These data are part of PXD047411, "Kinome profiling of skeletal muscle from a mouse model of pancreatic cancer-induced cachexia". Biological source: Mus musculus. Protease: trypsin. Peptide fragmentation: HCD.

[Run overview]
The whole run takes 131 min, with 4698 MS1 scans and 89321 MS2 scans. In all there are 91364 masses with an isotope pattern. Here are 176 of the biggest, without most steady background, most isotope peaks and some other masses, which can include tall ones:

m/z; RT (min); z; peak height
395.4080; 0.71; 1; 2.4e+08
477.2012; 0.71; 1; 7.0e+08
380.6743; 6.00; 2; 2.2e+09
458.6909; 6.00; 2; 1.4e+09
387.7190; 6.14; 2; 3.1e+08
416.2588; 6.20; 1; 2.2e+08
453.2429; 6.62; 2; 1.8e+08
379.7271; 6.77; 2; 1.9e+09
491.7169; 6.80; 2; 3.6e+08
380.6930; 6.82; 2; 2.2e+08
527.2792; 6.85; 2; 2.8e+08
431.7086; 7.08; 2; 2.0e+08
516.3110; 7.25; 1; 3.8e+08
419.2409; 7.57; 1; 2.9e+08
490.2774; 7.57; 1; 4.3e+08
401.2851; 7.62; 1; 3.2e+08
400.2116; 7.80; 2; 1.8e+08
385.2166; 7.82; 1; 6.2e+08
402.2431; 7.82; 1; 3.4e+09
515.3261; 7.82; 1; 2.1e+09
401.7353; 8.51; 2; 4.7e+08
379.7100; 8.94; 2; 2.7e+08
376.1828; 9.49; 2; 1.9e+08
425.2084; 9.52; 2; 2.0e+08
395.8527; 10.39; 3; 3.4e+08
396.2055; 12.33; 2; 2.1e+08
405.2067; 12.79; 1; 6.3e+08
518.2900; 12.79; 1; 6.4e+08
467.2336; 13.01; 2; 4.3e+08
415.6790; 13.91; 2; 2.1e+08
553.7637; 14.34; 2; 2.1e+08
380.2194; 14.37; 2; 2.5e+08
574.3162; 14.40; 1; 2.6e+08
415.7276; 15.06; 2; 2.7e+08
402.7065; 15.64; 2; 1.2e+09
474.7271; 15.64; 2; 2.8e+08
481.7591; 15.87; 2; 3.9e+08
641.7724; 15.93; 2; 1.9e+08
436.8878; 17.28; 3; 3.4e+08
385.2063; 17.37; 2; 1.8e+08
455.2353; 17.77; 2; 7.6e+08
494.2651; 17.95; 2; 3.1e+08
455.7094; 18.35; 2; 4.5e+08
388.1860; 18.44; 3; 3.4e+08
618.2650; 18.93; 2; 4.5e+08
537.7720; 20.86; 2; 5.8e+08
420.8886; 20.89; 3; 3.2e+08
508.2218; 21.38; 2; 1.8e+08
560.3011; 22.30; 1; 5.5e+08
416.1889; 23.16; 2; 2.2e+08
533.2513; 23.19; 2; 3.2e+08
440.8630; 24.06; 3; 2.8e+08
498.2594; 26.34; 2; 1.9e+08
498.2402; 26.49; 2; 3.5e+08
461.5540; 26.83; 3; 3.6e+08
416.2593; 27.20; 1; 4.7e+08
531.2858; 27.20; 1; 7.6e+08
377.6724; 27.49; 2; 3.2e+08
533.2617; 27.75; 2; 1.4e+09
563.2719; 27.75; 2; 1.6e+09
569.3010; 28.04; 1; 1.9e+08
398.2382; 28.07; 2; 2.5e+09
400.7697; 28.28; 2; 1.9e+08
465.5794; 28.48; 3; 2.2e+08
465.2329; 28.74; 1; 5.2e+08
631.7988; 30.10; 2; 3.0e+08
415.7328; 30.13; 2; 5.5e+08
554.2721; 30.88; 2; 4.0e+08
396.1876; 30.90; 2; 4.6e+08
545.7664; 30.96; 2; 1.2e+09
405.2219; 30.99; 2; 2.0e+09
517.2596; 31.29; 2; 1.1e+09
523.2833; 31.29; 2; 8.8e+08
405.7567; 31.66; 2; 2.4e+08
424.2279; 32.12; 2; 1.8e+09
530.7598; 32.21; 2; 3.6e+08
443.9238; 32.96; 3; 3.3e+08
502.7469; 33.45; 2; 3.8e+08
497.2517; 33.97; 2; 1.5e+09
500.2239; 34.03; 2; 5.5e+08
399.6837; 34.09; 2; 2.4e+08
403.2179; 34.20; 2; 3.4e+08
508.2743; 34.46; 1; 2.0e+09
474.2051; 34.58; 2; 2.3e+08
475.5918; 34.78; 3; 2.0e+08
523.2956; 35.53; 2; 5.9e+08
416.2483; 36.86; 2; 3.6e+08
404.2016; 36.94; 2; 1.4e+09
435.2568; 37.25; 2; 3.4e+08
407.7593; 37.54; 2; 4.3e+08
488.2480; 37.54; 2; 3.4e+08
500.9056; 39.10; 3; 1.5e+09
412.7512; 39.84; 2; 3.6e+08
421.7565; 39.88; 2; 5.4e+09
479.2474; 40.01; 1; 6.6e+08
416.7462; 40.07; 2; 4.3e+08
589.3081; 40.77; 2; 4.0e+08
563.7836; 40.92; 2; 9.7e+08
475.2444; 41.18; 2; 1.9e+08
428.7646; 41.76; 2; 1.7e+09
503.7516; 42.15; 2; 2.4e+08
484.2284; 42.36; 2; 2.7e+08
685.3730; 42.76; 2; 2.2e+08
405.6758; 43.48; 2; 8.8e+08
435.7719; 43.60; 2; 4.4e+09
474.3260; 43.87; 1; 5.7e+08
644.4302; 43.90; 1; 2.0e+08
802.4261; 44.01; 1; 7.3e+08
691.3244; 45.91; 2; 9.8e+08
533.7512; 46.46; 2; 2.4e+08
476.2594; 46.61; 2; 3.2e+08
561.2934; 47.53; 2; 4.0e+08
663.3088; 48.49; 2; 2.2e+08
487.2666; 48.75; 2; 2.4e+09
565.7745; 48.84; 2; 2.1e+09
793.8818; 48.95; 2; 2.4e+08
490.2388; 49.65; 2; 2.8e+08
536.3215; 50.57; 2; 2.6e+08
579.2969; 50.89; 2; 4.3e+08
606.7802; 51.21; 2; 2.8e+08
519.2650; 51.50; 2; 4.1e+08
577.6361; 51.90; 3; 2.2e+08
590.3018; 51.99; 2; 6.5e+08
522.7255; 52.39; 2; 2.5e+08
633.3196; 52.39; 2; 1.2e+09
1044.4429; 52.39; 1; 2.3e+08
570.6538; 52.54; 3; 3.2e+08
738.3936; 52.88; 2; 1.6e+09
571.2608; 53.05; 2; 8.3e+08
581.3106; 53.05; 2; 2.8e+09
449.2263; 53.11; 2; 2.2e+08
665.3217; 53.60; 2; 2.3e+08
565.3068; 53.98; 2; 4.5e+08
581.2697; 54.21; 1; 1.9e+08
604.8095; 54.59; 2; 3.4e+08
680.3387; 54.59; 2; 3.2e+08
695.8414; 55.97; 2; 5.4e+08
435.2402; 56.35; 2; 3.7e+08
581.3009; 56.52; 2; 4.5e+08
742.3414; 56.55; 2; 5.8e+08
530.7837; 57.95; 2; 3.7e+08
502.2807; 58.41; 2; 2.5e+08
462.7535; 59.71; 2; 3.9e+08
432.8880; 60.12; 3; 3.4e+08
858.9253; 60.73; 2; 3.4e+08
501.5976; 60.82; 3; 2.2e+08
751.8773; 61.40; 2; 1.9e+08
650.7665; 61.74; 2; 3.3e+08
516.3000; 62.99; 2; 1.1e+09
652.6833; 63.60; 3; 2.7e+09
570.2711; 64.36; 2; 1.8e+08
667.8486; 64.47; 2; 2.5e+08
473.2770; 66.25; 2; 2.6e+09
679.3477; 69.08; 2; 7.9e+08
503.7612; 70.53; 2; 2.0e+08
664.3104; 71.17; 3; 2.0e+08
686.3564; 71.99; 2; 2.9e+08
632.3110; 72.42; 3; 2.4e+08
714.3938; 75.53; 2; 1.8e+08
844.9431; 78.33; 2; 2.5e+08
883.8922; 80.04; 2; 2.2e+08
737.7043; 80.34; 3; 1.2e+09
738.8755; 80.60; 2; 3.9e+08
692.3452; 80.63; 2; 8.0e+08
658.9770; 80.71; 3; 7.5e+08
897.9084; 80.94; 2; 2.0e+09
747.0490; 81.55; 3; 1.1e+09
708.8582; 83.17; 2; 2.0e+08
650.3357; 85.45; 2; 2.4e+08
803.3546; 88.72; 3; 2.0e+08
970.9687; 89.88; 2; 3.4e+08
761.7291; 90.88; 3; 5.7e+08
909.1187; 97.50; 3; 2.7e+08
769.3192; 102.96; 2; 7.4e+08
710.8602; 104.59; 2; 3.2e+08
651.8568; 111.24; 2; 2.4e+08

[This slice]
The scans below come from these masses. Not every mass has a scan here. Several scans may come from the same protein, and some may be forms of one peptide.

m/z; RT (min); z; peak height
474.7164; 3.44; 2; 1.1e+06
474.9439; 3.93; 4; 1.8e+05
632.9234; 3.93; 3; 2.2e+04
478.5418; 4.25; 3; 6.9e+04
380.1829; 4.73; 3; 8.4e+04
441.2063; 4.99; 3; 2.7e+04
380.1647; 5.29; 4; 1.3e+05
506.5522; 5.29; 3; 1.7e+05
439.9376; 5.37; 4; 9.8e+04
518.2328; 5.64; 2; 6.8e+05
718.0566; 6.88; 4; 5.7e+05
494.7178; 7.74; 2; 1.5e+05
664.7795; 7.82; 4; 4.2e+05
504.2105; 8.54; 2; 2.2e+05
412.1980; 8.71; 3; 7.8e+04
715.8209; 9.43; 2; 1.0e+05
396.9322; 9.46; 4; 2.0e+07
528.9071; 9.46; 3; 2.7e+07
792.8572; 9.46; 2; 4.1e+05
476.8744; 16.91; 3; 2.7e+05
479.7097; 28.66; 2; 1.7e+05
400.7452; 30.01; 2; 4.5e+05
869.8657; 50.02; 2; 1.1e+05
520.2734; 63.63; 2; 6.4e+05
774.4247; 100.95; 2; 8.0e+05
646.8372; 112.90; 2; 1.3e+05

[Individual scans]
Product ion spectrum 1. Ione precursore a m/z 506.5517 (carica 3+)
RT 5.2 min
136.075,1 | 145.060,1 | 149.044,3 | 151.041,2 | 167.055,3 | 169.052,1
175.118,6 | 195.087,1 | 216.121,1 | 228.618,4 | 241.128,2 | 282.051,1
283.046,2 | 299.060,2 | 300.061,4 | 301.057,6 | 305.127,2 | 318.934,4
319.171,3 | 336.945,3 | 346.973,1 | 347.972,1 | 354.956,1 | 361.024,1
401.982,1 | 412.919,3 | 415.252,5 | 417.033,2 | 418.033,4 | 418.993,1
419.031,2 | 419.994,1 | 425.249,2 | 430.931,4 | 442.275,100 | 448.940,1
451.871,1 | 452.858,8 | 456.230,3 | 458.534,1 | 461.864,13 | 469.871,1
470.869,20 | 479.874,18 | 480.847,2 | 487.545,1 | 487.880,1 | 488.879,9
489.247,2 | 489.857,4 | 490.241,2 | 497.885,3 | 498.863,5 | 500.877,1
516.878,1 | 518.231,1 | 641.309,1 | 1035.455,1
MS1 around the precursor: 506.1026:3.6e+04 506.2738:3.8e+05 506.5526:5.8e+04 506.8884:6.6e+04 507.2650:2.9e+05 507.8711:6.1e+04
Hits: {"GSGSGHSSGYGQHGSR": "85%", "other": "15%"}
Interpreted peaks:
- 175.118: y1+
- 319.171: y3+
- 456.230: y4+
- 228.618: y4++
- 641.309: y6+
- 1035.455: y10+
- 518.231: y10++
- 458.534: y14+++
- 487.545: y15+++
- 145.060: b2+
- 500.877: precursor-NH3+++
- 136.075: imm(Y)
- 487.880: y15+++ isotope

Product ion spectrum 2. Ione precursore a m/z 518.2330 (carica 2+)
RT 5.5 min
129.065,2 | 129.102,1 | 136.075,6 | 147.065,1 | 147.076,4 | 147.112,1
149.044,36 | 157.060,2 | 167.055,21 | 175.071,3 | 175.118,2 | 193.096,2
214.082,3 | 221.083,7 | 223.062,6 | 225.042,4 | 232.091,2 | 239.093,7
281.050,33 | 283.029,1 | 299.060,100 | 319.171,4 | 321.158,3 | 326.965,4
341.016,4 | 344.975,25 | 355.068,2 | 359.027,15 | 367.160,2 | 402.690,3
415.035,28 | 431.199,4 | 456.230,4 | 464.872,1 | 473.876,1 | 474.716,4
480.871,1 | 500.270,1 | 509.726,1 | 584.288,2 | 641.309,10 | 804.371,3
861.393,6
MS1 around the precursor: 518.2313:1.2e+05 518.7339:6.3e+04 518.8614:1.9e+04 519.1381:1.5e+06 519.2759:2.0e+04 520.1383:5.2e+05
Against scan 1, this peptide measures about 482.18 Da lighter. Recurring here: scan 1's y1+, y3+, y4+ and y6+.
Hits: {"SSGYGQHGSR": "99%"}
Interpreted peaks:
- 175.118: y1+
- 319.171: y3+
- 456.230: y4+
- 584.288: y5+
- 641.309: y6+
- 321.158: y6++
- 804.371: y7+
- 402.690: y7++
- 861.393: y8+
- 431.199: y8++
- 474.716: y9++
- 175.071: b2+
- 232.091: b3+
- 157.060: b2-H2O+
- 214.082: b3-H2O+
- 147.076: a2+
- 136.075: imm(Y)

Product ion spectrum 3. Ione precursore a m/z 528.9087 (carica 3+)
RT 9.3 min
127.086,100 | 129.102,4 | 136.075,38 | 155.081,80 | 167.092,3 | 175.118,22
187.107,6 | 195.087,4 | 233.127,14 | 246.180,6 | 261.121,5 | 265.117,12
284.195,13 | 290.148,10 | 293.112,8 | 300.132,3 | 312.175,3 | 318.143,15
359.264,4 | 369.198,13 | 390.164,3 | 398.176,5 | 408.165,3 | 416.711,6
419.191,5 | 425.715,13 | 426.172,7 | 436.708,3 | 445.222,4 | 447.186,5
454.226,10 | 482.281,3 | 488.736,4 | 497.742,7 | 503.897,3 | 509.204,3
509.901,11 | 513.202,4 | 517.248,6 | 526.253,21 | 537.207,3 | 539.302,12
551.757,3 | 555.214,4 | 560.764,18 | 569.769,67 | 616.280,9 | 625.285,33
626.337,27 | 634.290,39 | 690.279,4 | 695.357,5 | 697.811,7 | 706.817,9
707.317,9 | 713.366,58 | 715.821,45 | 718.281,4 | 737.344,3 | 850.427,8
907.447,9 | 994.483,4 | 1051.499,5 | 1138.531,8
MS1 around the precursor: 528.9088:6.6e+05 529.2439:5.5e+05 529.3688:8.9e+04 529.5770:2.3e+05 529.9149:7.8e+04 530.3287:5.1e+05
Hits: {"GPYESGSGHSSGLGHR": "99%"}
Interpreted peaks:
- 175.118: y1+
- 312.175: y2+
- 369.198: y3+
- 482.281: y4+
- 539.302: y5+
- 626.337: y6+
- 713.366: y7+
- 850.427: y8+
- 425.715: y8++
- 907.447: y9+
- 454.226: y9++
- 994.483: y10+
- 497.742: y10++
- 1051.499: y11+
- 526.253: y11++
- 1138.531: y12+
- 569.769: y12++
- 634.290: y13++
- 715.821: y14++
- 509.901: y15+++
- 155.081: b2+
- 318.143: b3+
- 447.186: b4+
- 695.357: y7-H2O+
- 416.711: y8-H2O++
- 445.222: y9-H2O++
- 488.736: y10-H2O++
- 517.248: y11-H2O++
- 560.764: y12-H2O++
- 625.285: y13-H2O++
- 706.817: y14-H2O++
- 300.132: b3-H2O+
- 127.086: a2+
- 290.148: a3+
- 419.191: a4+
- 167.092: internal GH-CO
- 195.087: internal GH
- 233.127: internal PY-CO
- 261.121: internal PY
- 265.117: internal YE-CO
- 293.112: internal YE
- 390.164: internal PYE
- 136.075: imm(Y)
- 707.317: y14-H2O++ isotope

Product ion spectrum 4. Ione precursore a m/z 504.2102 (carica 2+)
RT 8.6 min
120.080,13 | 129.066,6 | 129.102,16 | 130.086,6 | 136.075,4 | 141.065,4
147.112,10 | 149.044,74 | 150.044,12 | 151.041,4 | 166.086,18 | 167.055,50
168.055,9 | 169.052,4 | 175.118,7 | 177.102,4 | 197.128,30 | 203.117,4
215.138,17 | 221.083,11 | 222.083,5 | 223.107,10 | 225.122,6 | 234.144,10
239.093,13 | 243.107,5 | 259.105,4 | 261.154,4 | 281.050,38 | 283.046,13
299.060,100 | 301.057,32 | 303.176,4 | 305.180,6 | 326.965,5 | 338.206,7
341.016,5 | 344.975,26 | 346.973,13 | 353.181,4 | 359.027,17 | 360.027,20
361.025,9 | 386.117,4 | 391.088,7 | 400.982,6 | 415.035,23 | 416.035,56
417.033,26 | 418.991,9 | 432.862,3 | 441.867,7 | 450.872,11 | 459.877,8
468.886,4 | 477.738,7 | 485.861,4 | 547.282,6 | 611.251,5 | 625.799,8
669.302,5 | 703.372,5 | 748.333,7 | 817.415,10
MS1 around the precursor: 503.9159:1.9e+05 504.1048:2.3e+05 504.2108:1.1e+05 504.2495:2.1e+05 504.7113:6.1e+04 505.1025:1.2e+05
Hits: {"HGSGSGQSSGF": "45%", "other": "55%"}
Interpreted peaks:
- 166.086: y1+
- 223.107: y2+
- 611.251: b7+
- 120.080: imm(F)

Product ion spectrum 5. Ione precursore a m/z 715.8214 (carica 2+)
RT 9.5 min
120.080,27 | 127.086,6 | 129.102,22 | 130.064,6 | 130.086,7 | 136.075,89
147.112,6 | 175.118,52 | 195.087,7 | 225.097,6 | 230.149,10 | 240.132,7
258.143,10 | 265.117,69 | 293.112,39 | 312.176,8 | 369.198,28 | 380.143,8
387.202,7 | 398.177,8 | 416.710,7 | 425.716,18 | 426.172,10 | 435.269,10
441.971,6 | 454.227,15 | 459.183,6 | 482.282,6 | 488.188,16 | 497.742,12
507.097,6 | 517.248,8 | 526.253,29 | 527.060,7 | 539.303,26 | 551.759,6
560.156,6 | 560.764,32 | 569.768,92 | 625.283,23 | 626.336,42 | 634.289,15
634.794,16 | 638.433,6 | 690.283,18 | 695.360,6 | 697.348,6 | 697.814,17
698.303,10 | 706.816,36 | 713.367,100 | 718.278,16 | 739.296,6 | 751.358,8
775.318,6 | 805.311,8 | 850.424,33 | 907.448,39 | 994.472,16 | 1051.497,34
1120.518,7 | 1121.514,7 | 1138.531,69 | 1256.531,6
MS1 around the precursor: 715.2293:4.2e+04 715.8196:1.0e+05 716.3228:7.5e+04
Relative to scan 3, the neutral mass is about 154.08 Da lighter. The two peak together, so the shorter may have broken off the longer in the ion source. Shared peaks include scan 3's y9++, y10+, y10++, y11+, y11++, y12+, y12++ and y13++. Shifted by that mass: that scan's b4+ to 293.112 (b2+ here).
Hits: {"YESGSGHSSGLGHR": "99%"}
Interpreted peaks:
- 175.118: y1+
- 312.176: y2+
- 369.198: y3+
- 482.282: y4+
- 539.303: y5+
- 626.336: y6+
- 713.367: y7+
- 850.424: y8+
- 425.716: y8++
- 907.448: y9+
- 454.227: y9++
- 994.472: y10+
- 497.742: y10++
- 1051.497: y11+
- 526.253: y11++
- 1138.531: y12+
- 569.768: y12++
- 634.289: y13++
- 293.112: b2+
- 380.143: b3+
- 718.278: b7+
- 805.311: b8+
- 1256.531: b13+
- 695.360: y7-H2O+
- 416.710: y8-H2O++
- 517.248: y11-H2O++
- 1120.518: y12-H2O+
- 1121.514: y12-NH3+
- 560.764: y12-H2O++
- 625.283: y13-H2O++
- 265.117: a2+
- 690.283: a7+
- 706.816: precursor-H2O++
- 195.087: internal GH
- 225.097: internal HS
- 240.132: internal SGL-H2O
- 258.143: internal SGL
- 136.075: imm(Y)
- 634.794: y13++ isotope

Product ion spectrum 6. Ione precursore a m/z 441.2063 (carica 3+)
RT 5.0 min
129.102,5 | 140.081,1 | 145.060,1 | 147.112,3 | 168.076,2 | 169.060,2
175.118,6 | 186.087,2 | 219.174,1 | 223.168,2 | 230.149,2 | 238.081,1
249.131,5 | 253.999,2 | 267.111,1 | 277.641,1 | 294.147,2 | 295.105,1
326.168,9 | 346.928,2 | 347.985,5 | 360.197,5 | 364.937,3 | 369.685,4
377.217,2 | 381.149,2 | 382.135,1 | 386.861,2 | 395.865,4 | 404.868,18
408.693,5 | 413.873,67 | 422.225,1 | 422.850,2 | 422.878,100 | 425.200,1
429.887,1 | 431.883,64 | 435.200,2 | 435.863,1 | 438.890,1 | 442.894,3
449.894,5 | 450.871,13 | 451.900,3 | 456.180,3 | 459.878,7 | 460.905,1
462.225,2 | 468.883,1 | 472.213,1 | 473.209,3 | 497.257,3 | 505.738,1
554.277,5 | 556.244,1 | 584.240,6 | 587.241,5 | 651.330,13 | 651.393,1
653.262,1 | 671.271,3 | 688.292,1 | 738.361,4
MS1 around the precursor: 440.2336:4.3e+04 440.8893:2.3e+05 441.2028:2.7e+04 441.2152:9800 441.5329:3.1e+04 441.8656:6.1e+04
Hits: {"QGS[Dehydrated]GSGQSPGHGQR": "90%"}
Interpreted peaks:
- 175.118: y1+
- 360.197: y3+
- 497.257: y4+
- 249.131: y4++
- 554.277: y5+
- 277.641: y5++
- 651.330: y6+
- 326.168: y6++
- 738.361: y7+
- 369.685: y7++
- 462.225: y9++
- 505.738: y10++
- 186.087: b2+
- 456.180: b6+
- 584.240: b7+
- 671.271: b8+
- 425.200: y8-NH3++
- 168.076: b2-H2O+
- 169.060: b2-NH3+
- 238.081: b3-NH3+
- 295.105: b4-NH3+
- 381.149: b5-H2O+
- 382.135: b5-NH3+
- 653.262: b8-H2O+
- 556.244: a7+
- 435.200: precursor-H2O+++

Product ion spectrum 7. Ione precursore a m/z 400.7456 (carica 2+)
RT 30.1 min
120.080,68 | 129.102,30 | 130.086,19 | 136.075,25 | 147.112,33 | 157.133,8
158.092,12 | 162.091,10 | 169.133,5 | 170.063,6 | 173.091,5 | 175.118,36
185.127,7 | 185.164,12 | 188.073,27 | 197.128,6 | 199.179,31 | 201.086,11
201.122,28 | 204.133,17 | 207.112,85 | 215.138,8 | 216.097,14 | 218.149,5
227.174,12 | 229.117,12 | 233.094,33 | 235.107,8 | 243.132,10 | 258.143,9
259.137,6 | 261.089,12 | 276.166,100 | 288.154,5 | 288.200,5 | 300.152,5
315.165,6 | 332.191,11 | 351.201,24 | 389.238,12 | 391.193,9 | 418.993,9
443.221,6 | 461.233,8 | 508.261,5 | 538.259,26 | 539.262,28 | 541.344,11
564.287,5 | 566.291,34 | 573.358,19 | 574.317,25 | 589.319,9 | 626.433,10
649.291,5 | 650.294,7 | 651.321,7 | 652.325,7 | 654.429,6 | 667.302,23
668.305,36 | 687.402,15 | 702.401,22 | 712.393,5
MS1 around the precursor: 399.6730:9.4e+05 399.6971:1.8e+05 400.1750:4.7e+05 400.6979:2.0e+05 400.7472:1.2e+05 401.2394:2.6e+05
Hits: {"ILLEQGK": "45%", "LLLEQGK": "45%", "LLEIQGK": "5%"}
Interpreted peaks, assuming the first:
- 147.112: y1+
- 204.133: y2+
- 332.191: y3+
- 461.233: y4+
- 574.317: y5+
- 687.402: y6+
- 227.174: b2+
- 129.102: y1-H2O+
- 130.086: y1-NH3+
- 315.165: y3-NH3+
- 443.221: y4-H2O+
- 199.179: a2+

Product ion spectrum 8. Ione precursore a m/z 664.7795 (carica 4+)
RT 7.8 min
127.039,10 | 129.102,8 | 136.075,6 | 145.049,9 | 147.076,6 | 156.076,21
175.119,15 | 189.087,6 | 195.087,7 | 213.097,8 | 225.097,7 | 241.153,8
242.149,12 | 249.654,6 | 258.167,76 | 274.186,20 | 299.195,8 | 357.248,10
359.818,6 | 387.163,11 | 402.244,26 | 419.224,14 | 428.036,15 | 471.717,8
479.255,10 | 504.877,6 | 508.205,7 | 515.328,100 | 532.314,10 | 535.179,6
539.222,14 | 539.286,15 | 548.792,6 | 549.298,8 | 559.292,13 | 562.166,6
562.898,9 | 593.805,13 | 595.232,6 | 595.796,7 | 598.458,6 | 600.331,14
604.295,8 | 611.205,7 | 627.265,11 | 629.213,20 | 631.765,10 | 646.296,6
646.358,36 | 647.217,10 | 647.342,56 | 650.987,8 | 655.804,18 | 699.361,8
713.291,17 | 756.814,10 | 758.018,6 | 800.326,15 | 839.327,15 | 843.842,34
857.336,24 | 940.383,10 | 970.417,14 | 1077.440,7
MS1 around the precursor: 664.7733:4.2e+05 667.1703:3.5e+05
Hits: {"SEQHGSSSGLSSSYGQHGSGSHQSSGH": "90%"}
Interpreted peaks:
- 156.076: y1+
- 213.097: y2+
- 387.163: y4+
- 940.383: y10+
- 1077.440: y11+
- 359.818: y11+++
- 631.765: y13++
- 756.814: y15++
- 504.877: y15+++
- 843.842: y17++
- 562.898: y17+++
- 539.222: b5+
- 713.291: b7+
- 800.326: b8+
- 857.336: b9+
- 970.417: b10+
- 195.087: y2-H2O+
- 839.327: b9-H2O+
- 189.087: a2+
- 136.075: imm(Y)

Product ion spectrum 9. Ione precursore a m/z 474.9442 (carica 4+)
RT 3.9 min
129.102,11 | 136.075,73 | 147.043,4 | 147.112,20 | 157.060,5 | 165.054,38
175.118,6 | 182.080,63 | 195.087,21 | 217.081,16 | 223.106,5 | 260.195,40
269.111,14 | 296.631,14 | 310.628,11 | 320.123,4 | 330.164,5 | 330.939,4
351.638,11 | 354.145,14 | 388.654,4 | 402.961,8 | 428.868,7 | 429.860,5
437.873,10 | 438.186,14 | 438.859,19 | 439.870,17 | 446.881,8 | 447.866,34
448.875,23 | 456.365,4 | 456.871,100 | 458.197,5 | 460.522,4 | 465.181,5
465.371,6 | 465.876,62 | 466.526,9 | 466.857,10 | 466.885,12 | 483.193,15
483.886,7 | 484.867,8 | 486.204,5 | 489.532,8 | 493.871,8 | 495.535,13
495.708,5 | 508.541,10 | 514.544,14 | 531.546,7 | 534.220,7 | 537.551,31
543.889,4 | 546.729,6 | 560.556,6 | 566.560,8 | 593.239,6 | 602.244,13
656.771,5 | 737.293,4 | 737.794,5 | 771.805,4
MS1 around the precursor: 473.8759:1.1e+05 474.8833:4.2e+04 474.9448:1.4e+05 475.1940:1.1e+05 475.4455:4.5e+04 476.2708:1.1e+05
Hits: {"HGSGSGHSSSHGQHGSGSSY": "99%"}
Interpreted peaks:
- 182.080: y1+
- 269.111: y2+
- 195.087: b2+
- 483.193: b6+
- 310.628: b7++
- 354.145: b8++
- 602.244: b13++
- 466.526: b15+++
- 495.535: b16+++
- 514.544: b17+++
- 465.181: b6-H2O+
- 388.654: b9-H2O++
- 593.239: b13-H2O++
- 136.075: imm(Y)
- 466.857: b15+++ isotope

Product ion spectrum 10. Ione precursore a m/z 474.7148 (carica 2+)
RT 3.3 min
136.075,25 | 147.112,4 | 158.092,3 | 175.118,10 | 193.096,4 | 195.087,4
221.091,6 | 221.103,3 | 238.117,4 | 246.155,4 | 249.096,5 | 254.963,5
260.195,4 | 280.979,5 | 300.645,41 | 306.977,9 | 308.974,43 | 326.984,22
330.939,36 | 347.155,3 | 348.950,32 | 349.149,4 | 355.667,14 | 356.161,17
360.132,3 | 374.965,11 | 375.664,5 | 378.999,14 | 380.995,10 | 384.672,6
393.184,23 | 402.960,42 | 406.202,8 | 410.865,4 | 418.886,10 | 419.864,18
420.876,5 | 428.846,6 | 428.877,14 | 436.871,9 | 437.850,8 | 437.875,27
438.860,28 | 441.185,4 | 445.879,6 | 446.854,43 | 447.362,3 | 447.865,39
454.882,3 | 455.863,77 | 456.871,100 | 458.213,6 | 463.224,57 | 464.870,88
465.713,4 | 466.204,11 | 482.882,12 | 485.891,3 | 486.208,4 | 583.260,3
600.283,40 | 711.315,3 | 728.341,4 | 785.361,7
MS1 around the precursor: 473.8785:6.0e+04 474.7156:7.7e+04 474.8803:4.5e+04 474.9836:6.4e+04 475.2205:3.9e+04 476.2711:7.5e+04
Hits: {"YGQHGSGSR": "99%"}
Interpreted peaks:
- 175.118: y1+
- 406.202: y4+
- 463.224: y5+
- 600.283: y6+
- 300.645: y6++
- 728.341: y7+
- 785.361: y8+
- 393.184: y8++
- 221.091: b2+
- 349.149: b3+
- 486.208: b4+
- 158.092: y1-NH3+
- 583.260: y6-NH3+
- 711.315: y7-NH3+
- 355.667: y7-H2O++
- 356.161: y7-NH3++
- 384.672: y8-NH3++
- 193.096: a2+
- 458.213: a4+
- 465.713: precursor-H2O++
- 466.204: precursor-NH3++
- 136.075: imm(Y)

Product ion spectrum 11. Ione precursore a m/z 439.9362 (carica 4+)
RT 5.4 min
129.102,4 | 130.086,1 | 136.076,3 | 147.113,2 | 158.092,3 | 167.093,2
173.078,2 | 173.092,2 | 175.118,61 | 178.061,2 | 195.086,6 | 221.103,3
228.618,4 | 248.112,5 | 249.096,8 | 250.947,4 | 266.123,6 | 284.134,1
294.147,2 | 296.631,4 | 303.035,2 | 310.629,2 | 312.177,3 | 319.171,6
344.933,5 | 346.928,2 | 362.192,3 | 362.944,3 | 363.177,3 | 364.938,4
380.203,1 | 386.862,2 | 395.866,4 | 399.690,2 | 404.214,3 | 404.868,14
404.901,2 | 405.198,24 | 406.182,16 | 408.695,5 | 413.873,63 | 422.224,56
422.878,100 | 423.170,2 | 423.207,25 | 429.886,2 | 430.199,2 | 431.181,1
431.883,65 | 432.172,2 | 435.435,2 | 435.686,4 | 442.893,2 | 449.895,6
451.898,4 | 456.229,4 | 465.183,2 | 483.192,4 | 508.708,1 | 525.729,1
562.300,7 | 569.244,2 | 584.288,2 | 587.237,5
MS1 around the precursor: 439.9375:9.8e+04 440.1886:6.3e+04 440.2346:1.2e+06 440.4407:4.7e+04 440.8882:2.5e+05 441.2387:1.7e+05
Hits: {"HGSGSGHSSSYEQHGSR": "99%"}
Interpreted peaks:
- 175.118: y1+
- 319.171: y3+
- 456.229: y4+
- 228.618: y4++
- 584.288: y5+
- 525.729: y9++
- 569.244: y10++
- 195.086: b2+
- 483.192: b6+
- 310.629: b7++
- 158.092: y1-NH3+
- 284.134: y5-NH3++
- 465.183: b6-H2O+
- 432.172: b10-H2O++
- 167.093: a2+
- 435.435: precursor-H2O++++
- 435.686: precursor-NH3++++
- 136.076: imm(Y)

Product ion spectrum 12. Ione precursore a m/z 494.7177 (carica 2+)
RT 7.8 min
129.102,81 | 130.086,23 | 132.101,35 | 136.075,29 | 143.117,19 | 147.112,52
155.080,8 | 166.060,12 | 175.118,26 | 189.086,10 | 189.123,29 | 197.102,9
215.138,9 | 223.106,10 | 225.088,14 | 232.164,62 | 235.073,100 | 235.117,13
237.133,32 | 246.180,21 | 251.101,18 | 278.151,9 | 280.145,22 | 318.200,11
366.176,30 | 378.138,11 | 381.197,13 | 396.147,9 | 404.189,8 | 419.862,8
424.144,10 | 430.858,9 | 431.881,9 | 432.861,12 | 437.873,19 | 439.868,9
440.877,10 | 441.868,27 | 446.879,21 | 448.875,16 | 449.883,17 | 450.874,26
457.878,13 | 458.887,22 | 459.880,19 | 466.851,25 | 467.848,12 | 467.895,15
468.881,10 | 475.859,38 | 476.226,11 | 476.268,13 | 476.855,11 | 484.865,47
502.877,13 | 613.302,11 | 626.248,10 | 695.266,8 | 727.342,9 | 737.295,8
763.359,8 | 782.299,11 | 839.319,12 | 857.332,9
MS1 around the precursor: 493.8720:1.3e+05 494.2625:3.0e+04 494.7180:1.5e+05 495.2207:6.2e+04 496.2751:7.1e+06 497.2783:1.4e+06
Hits: {"SEQHGSSSGL": "55%", "other": "45%"}
Interpreted peaks:
- 132.101: y1+
- 189.123: y2+
- 626.248: b6+
- 857.332: b9+
- 695.266: b7-H2O+
- 782.299: b8-H2O+
- 839.319: b9-H2O+
- 189.086: a2+

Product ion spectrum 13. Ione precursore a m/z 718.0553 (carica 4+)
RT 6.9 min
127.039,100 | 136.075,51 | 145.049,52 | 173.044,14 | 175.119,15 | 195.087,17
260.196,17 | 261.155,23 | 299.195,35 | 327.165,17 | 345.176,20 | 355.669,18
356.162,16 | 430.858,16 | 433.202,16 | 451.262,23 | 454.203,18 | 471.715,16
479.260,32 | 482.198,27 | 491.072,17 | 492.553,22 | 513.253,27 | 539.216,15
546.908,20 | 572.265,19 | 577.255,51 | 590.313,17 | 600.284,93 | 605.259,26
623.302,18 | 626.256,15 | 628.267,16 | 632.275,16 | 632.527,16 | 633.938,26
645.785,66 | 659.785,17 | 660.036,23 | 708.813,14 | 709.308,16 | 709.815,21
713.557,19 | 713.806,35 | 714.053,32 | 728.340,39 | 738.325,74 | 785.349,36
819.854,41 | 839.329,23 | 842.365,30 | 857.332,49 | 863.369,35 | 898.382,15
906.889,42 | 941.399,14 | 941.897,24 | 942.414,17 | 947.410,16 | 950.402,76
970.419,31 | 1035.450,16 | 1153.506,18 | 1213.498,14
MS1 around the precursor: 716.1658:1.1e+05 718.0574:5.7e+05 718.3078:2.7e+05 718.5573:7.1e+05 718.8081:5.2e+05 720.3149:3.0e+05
Compared with scan 8, the neutral mass is about 213.10 Da heavier. Recurring here: that scan's b5+, b9+ and b10+. Shifted by that mass, divided by the ion's charge: scan 8's y10+ to 1153.506 (y12+ here), y11+++ to 430.858 (y13+++ here), y13++ to 738.325 (y15++ here), y15++ to 863.369 (y17++ here), y17++ to 950.402 (y19++ here).
Hits: {"SEQHGSSSGLSSSYGQHGSGSHQSSGHGR": "99%"}
Interpreted peaks:
- 175.119: y1+
- 513.253: y5+
- 600.284: y6+
- 728.340: y7+
- 433.202: y8++
- 1153.506: y12+
- 577.255: y12++
- 645.785: y13++
- 430.858: y13+++
- 709.815: y14++
- 738.325: y15++
- 492.553: y15+++
- 819.854: y16++
- 546.908: y16+++
- 863.369: y17++
- 906.889: y18++
- 950.402: y19++
- 633.938: y19+++
- 1035.450: y21++
- 842.365: y26+++
- 482.198: b4+
- 539.216: b5+
- 626.256: b6+
- 857.332: b9+
- 970.419: b10+
- 355.669: y7-H2O++
- 356.162: y7-NH3++
- 898.382: y18-NH3++
- 941.399: y19-H2O++
- 941.897: y19-NH3++
- 839.329: b9-H2O+
- 1213.498: b13-H2O+
- 454.203: a4+
- 713.557: precursor-H2O++++
- 713.806: precursor-NH3++++
- 195.087: internal HG
- 345.176: internal SSGL
- 136.075: imm(Y)
- 714.053: precursor-NH3++++ isotope

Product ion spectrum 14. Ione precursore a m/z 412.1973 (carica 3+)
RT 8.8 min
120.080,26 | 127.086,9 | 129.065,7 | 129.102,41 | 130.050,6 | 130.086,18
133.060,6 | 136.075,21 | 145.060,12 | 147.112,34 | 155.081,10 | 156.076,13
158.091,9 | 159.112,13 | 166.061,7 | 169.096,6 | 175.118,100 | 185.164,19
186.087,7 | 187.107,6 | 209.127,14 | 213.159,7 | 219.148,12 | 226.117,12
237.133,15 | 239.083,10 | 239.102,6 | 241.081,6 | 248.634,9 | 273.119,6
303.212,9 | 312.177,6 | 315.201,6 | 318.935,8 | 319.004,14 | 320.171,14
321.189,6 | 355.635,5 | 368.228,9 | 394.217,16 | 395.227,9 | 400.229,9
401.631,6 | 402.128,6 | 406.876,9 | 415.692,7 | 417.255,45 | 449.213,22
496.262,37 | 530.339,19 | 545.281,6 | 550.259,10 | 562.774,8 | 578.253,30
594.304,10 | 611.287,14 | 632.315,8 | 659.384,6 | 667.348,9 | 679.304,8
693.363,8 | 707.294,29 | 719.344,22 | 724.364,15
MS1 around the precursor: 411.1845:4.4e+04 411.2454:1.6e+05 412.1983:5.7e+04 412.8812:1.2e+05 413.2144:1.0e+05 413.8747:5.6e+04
Hits: {"GSVSGQSSGFGHK": "80%", "other": "20%"}
Interpreted peaks:
- 147.112: y1+
- 545.281: y5+
- 632.315: y6+
- 719.344: y7+
- 145.060: b2+
- 129.102: y1-H2O+
- 130.086: y1-NH3+
- 415.692: y8-NH3++
- 226.117: b3-H2O+
- 120.080: imm(F)

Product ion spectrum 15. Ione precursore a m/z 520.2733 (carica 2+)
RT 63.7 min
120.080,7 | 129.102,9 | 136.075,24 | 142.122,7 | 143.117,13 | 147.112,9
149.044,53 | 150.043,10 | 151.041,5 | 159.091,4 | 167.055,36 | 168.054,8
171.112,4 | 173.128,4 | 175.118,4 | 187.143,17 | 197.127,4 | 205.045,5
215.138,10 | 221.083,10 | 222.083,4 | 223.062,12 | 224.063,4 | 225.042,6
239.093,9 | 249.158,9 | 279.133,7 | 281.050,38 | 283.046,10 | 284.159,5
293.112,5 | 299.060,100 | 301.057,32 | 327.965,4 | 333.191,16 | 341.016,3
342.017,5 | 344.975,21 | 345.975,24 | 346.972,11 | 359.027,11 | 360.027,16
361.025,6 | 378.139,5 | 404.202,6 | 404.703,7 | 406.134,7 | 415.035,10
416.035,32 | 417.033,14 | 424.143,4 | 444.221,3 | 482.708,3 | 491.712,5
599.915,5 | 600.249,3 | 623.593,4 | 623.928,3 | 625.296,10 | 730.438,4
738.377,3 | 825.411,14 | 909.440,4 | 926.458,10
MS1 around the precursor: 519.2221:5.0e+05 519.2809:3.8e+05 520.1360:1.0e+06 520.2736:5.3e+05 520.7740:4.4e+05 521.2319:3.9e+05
Hits: {"ITSIYEWK": "95%"}
Interpreted peaks:
- 147.112: y1+
- 333.191: y2+
- 625.296: y4+
- 738.377: y5+
- 825.411: y6+
- 926.458: y7+
- 215.138: b2+
- 129.102: y1-H2O+
- 444.221: y3-H2O+
- 404.202: y6-H2O++
- 197.127: b2-H2O+
- 284.159: b3-H2O+
- 187.143: a2+
- 136.075: imm(Y)
- 159.091: imm(W)

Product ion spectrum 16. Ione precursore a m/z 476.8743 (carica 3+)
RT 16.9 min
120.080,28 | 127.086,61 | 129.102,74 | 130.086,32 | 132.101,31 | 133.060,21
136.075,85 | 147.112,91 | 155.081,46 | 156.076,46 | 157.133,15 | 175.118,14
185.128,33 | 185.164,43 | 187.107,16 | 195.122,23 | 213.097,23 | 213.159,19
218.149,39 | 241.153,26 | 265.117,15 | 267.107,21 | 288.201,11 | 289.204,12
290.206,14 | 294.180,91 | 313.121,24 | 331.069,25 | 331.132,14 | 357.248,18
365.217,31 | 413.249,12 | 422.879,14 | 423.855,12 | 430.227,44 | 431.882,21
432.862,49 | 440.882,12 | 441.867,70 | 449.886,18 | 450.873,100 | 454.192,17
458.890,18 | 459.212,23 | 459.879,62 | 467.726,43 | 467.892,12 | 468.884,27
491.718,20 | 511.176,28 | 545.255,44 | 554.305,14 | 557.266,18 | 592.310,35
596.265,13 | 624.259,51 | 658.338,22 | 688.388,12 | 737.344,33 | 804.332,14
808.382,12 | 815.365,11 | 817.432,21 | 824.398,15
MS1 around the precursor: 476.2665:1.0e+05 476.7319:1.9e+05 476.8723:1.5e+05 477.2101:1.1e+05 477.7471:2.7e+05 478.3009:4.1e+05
Against scan 3, this peptide measures about 156.10 Da lighter. Recurring here: that scan's b2+. Moved by the same mass, divided by the ion's charge: scan 3's y2+ to 156.076 (y1+ here), y3+ to 213.097 (y2+ here), y7+ to 557.266 (y6+ here), y12++ to 491.718 (y11++ here).
Hits: {"GPYESGSGHSSGLGH": "80%", "other": "20%"}
Interpreted peaks:
- 156.076: y1+
- 213.097: y2+
- 557.266: y6+
- 491.718: y11++
- 155.081: b2+
- 127.086: a2+
- 136.075: imm(Y)

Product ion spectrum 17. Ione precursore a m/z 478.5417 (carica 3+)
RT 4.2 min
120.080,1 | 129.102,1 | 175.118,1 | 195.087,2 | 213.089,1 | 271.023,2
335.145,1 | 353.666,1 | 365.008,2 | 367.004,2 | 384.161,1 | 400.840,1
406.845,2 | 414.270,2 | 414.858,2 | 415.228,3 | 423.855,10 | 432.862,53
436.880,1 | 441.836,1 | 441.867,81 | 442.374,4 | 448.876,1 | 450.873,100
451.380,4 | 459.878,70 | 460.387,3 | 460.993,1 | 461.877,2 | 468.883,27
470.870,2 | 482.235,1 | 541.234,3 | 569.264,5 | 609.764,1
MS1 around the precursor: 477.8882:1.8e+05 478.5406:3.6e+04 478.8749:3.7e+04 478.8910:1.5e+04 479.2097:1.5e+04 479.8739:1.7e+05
Hits: {"SQHGSGSSHSSGYR": "90%"}
Interpreted peaks:
- 175.118: y1+
- 482.235: y4+
- 569.264: y5+
- 353.666: y6++
- 541.234: y11++
- 609.764: y12++
- 406.845: y12+++
- 335.145: b3-H2O+

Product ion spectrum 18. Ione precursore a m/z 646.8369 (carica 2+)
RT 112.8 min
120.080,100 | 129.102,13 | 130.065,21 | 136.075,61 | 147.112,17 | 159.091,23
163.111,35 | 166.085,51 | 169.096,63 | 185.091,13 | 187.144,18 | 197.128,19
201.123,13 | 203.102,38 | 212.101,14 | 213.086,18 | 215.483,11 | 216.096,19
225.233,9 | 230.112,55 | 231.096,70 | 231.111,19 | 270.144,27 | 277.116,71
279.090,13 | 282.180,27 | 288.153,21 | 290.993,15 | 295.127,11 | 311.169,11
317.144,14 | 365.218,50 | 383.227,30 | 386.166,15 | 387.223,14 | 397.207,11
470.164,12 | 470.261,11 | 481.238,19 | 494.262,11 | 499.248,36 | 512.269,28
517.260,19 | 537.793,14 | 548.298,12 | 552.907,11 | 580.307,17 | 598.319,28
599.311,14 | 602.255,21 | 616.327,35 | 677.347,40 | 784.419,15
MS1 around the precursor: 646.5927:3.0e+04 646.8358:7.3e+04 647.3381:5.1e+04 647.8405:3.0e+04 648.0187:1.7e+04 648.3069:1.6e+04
Hits: {"TQSSLVPALTEF": "99%"}
Interpreted peaks:
- 166.085: y1+
- 295.127: y2+
- 677.347: y6+
- 230.112: b2+
- 317.144: b3+
- 517.260: b5+
- 616.327: b6+
- 784.419: b8+
- 277.116: y2-H2O+
- 212.101: b2-H2O+
- 213.086: b2-NH3+
- 386.166: b4-H2O+
- 499.248: b5-H2O+
- 598.319: b6-H2O+
- 169.096: internal PA
- 197.128: internal VP
- 201.123: internal SL
- 203.102: internal TE-CO
- 216.096: internal QS
- 231.096: internal TE
- 270.144: internal SSL-H2O
- 282.180: internal PAL
- 288.153: internal SSL
- 383.227: internal PALT
- 387.223: internal SSLV
- 512.269: internal PALTE
- 120.080: imm(F)

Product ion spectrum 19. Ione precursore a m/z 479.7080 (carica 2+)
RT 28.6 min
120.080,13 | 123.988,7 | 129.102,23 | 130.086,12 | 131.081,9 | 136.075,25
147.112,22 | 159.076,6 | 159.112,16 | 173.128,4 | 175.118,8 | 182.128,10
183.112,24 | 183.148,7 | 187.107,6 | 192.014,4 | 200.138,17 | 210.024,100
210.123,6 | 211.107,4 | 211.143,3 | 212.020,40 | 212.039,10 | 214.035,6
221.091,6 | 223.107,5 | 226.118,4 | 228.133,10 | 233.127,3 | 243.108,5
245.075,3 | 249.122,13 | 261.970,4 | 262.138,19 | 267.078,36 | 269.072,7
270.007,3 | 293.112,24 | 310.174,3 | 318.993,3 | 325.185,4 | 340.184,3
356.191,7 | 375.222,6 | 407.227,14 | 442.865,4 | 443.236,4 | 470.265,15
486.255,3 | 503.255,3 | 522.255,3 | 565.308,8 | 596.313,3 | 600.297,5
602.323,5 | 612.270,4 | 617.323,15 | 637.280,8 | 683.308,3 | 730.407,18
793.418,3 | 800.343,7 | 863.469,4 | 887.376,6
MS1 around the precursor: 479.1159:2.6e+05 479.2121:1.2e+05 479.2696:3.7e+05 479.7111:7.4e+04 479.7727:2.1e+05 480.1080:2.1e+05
Hits: {"ASYDDPYK": "99%"}
Interpreted peaks:
- 147.112: y1+
- 310.174: y2+
- 407.227: y3+
- 522.255: y4+
- 637.280: y5+
- 800.343: y6+
- 887.376: y7+
- 159.076: b2+
- 129.102: y1-H2O+
- 130.086: y1-NH3+
- 131.081: a2+
- 136.075: imm(Y)

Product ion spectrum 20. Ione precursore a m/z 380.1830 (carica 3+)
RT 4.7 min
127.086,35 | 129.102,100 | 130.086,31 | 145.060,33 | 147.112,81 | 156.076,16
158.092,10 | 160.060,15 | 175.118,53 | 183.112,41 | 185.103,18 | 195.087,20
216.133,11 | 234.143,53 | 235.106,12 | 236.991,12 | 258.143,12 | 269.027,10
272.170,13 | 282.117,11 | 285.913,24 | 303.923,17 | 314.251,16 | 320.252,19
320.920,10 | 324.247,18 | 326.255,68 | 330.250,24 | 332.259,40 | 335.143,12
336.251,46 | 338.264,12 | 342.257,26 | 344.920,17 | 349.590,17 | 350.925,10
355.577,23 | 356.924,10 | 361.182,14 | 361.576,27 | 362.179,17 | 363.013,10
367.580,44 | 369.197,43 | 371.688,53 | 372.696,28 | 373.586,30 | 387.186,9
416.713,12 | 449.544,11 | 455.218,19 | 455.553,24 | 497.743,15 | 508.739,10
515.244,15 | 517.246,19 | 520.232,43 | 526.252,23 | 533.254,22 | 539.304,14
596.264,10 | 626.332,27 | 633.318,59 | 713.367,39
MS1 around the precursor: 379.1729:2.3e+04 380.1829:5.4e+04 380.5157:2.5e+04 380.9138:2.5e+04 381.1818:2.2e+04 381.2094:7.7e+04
Against scan 5, the neutral mass is about 292.10 Da lighter. Recurring here: that scan's y1+, y3+, y5+, y6+, y7+, y10++ and y11++.
Hits: {"SGSGHSSGLGHR": "99%"}
Interpreted peaks:
- 175.118: y1+
- 369.197: y3+
- 185.103: y3++
- 539.304: y5+
- 626.332: y6+
- 713.367: y7+
- 497.743: y10++
- 526.252: y11++
- 145.060: b2+
- 158.092: y1-NH3+
- 416.713: y8-H2O++
- 517.246: y11-H2O++

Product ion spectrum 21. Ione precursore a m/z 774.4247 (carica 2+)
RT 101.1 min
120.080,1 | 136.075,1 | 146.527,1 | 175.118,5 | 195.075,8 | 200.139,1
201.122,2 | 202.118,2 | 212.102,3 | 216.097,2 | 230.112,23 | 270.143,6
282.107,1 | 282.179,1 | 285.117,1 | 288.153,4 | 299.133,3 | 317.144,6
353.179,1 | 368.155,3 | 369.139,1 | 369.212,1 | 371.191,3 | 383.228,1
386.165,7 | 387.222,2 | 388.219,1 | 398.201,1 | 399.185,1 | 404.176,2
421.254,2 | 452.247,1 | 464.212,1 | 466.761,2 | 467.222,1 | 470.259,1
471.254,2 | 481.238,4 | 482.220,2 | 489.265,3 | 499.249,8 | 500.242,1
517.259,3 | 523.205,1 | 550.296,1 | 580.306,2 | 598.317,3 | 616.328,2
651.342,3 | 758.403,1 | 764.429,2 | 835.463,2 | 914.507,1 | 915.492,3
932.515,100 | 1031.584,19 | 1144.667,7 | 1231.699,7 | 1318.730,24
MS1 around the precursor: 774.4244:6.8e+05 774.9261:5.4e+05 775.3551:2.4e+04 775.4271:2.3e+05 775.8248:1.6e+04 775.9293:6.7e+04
Against scan 18, this peptide measures about 255.18 Da heavier. Shared peaks include that scan's b2+, b3+, b5+ and b6+. Shifted by that mass: that scan's y1+ to 421.254 (y3+ here), y2+ to 550.296 (y4+ here), y6+ to 932.515 (y8+ here).
Hits: {"TQSSLVPALTEFVR": "99%"}
Interpreted peaks:
- 175.118: y1+
- 421.254: y3+
- 550.296: y4+
- 651.342: y5+
- 764.429: y6+
- 835.463: y7+
- 932.515: y8+
- 466.761: y8++
- 1031.584: y9+
- 1144.667: y10+
- 1231.699: y11+
- 1318.730: y12+
- 230.112: b2+
- 317.144: b3+
- 404.176: b4+
- 517.259: b5+
- 616.328: b6+
- 914.507: y8-H2O+
- 915.492: y8-NH3+
- 212.102: b2-H2O+
- 299.133: b3-H2O+
- 386.165: b4-H2O+
- 499.249: b5-H2O+
- 598.317: b6-H2O+
- 202.118: a2+
- 489.265: a5+
- 201.122: internal SL
- 216.097: internal QS
- 270.143: internal SSL-H2O
- 282.179: internal PAL
- 288.153: internal SSL
- 383.228: internal PALT
- 387.222: internal SSLV
- 120.080: imm(F)

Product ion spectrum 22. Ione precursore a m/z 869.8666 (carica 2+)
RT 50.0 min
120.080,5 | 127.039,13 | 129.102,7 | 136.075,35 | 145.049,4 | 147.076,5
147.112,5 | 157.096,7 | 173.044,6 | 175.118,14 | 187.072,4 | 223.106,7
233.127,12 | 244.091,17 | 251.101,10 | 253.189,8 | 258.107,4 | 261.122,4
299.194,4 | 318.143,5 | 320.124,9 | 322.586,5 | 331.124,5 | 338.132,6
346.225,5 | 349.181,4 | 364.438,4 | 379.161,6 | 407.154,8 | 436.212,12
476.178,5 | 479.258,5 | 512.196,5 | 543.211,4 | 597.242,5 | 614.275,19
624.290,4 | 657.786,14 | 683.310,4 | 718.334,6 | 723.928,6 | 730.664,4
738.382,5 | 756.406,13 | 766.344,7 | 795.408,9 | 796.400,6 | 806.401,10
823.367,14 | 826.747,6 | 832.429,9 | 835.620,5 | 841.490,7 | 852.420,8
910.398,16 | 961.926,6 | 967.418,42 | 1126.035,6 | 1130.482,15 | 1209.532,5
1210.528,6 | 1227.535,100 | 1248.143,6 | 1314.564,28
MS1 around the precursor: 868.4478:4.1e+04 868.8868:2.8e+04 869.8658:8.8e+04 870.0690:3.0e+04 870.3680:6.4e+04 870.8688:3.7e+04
Hits: {"SSSYSPYGSGSGWSSSR": "99%"}
Interpreted peaks:
- 175.118: y1+
- 349.181: y3+
- 436.212: y4+
- 766.344: y7+
- 823.367: y8+
- 910.398: y9+
- 967.418: y10+
- 1130.482: y11+
- 1227.535: y12+
- 614.275: y12++
- 1314.564: y13+
- 657.786: y13++
- 512.196: b5+
- 1209.532: y12-H2O+
- 244.091: b3-H2O+
- 407.154: b4-H2O+
- 147.076: a2+
- 223.106: internal SY-CO
- 233.127: internal PY-CO
- 251.101: internal SY
- 261.122: internal PY
- 318.143: internal PYG
- 320.124: internal SSY-H2O
- 338.132: internal SSY
- 136.075: imm(Y)
- 1210.528: y12-H2O+ isotope

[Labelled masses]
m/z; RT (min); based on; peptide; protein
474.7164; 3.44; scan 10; YGQHGSGSR; HRNR of Homo sapiens, a contaminant
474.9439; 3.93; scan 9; HGSGSGHSSSHGQHGSGSSY; HRNR of Homo sapiens, a contaminant
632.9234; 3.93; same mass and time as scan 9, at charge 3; HGSGSGHSSSHGQHGSGSSY; HRNR of Homo sapiens, a contaminant
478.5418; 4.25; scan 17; SQHGSGSSHSSGYR; HRNR of Homo sapiens, a contaminant
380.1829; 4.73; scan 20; SGSGHSSGLGHR; HRNR of Homo sapiens, a contaminant
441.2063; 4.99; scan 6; QGS[Dehydrated]GSGQSPGHGQR; HRNR of Homo sapiens, a contaminant
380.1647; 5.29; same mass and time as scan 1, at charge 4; GSGSGHSSGYGQHGSR; HRNR of Homo sapiens, a contaminant
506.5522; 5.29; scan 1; GSGSGHSSGYGQHGSR; HRNR of Homo sapiens, a contaminant
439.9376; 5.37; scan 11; HGSGSGHSSSYEQHGSR; HRNR of Homo sapiens, a contaminant
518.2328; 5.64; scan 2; SSGYGQHGSR; HRNR of Homo sapiens, a contaminant
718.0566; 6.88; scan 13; SEQHGSSSGLSSSYGQHGSGSHQSSGHGR; HRNR of Homo sapiens, a contaminant
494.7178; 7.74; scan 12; SEQHGSSSGL (uncertain); HRNR of Homo sapiens, a contaminant, if the peptide is right
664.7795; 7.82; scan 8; SEQHGSSSGLSSSYGQHGSGSHQSSGH; HRNR of Homo sapiens, a contaminant
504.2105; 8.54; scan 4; HGSGSGQSSGF (only a guess); HRNR of Homo sapiens, a contaminant, if the peptide is right
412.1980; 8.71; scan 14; GSVSGQSSGFGHK (uncertain); HRNR of Homo sapiens, a contaminant, if the peptide is right
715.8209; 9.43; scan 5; YESGSGHSSGLGHR; HRNR of Homo sapiens, a contaminant
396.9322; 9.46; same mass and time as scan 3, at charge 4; GPYESGSGHSSGLGHR; HRNR of Homo sapiens, a contaminant
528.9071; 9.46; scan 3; GPYESGSGHSSGLGHR; HRNR of Homo sapiens, a contaminant
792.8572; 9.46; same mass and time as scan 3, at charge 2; GPYESGSGHSSGLGHR; HRNR of Homo sapiens, a contaminant
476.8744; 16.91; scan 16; GPYESGSGHSSGLGH (uncertain); HRNR of Homo sapiens, a contaminant, if the peptide is right
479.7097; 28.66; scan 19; ASYDDPYK; Rbm14
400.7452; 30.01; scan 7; ILLEQGK (I or L uncertain); Cs (or a close relative)
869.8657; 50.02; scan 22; SSSYSPYGSGSGWSSSR; HRNR of Homo sapiens, a contaminant
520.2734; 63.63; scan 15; ITSIYEWK; Cuta
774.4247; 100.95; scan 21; TQSSLVPALTEFVR; Cuta
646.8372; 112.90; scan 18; TQSSLVPALTEF; Cuta

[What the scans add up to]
- Scans 1, 2, 3, 5, 6, 8, 9, 10, 11, 13, 17, 20 and 22: 13 peptides of Hornerin (HRNR, Q86YZ3, Homo sapiens), a common contaminant. These scans cover residues 248-263, 283-291, 312-331, 714-727, 739-767, 947-963, 1038-1053, 1118-1131 and 1491-1507 of its 2850 residues. Scans 4, 12, 14 and 16 may belong here too.
- Scans 15, 18 and 21: 3 peptides of Protein CutA (Cuta, Q9CQ89). These scans cover residues 101-108 and 123-136 of its 177 residues.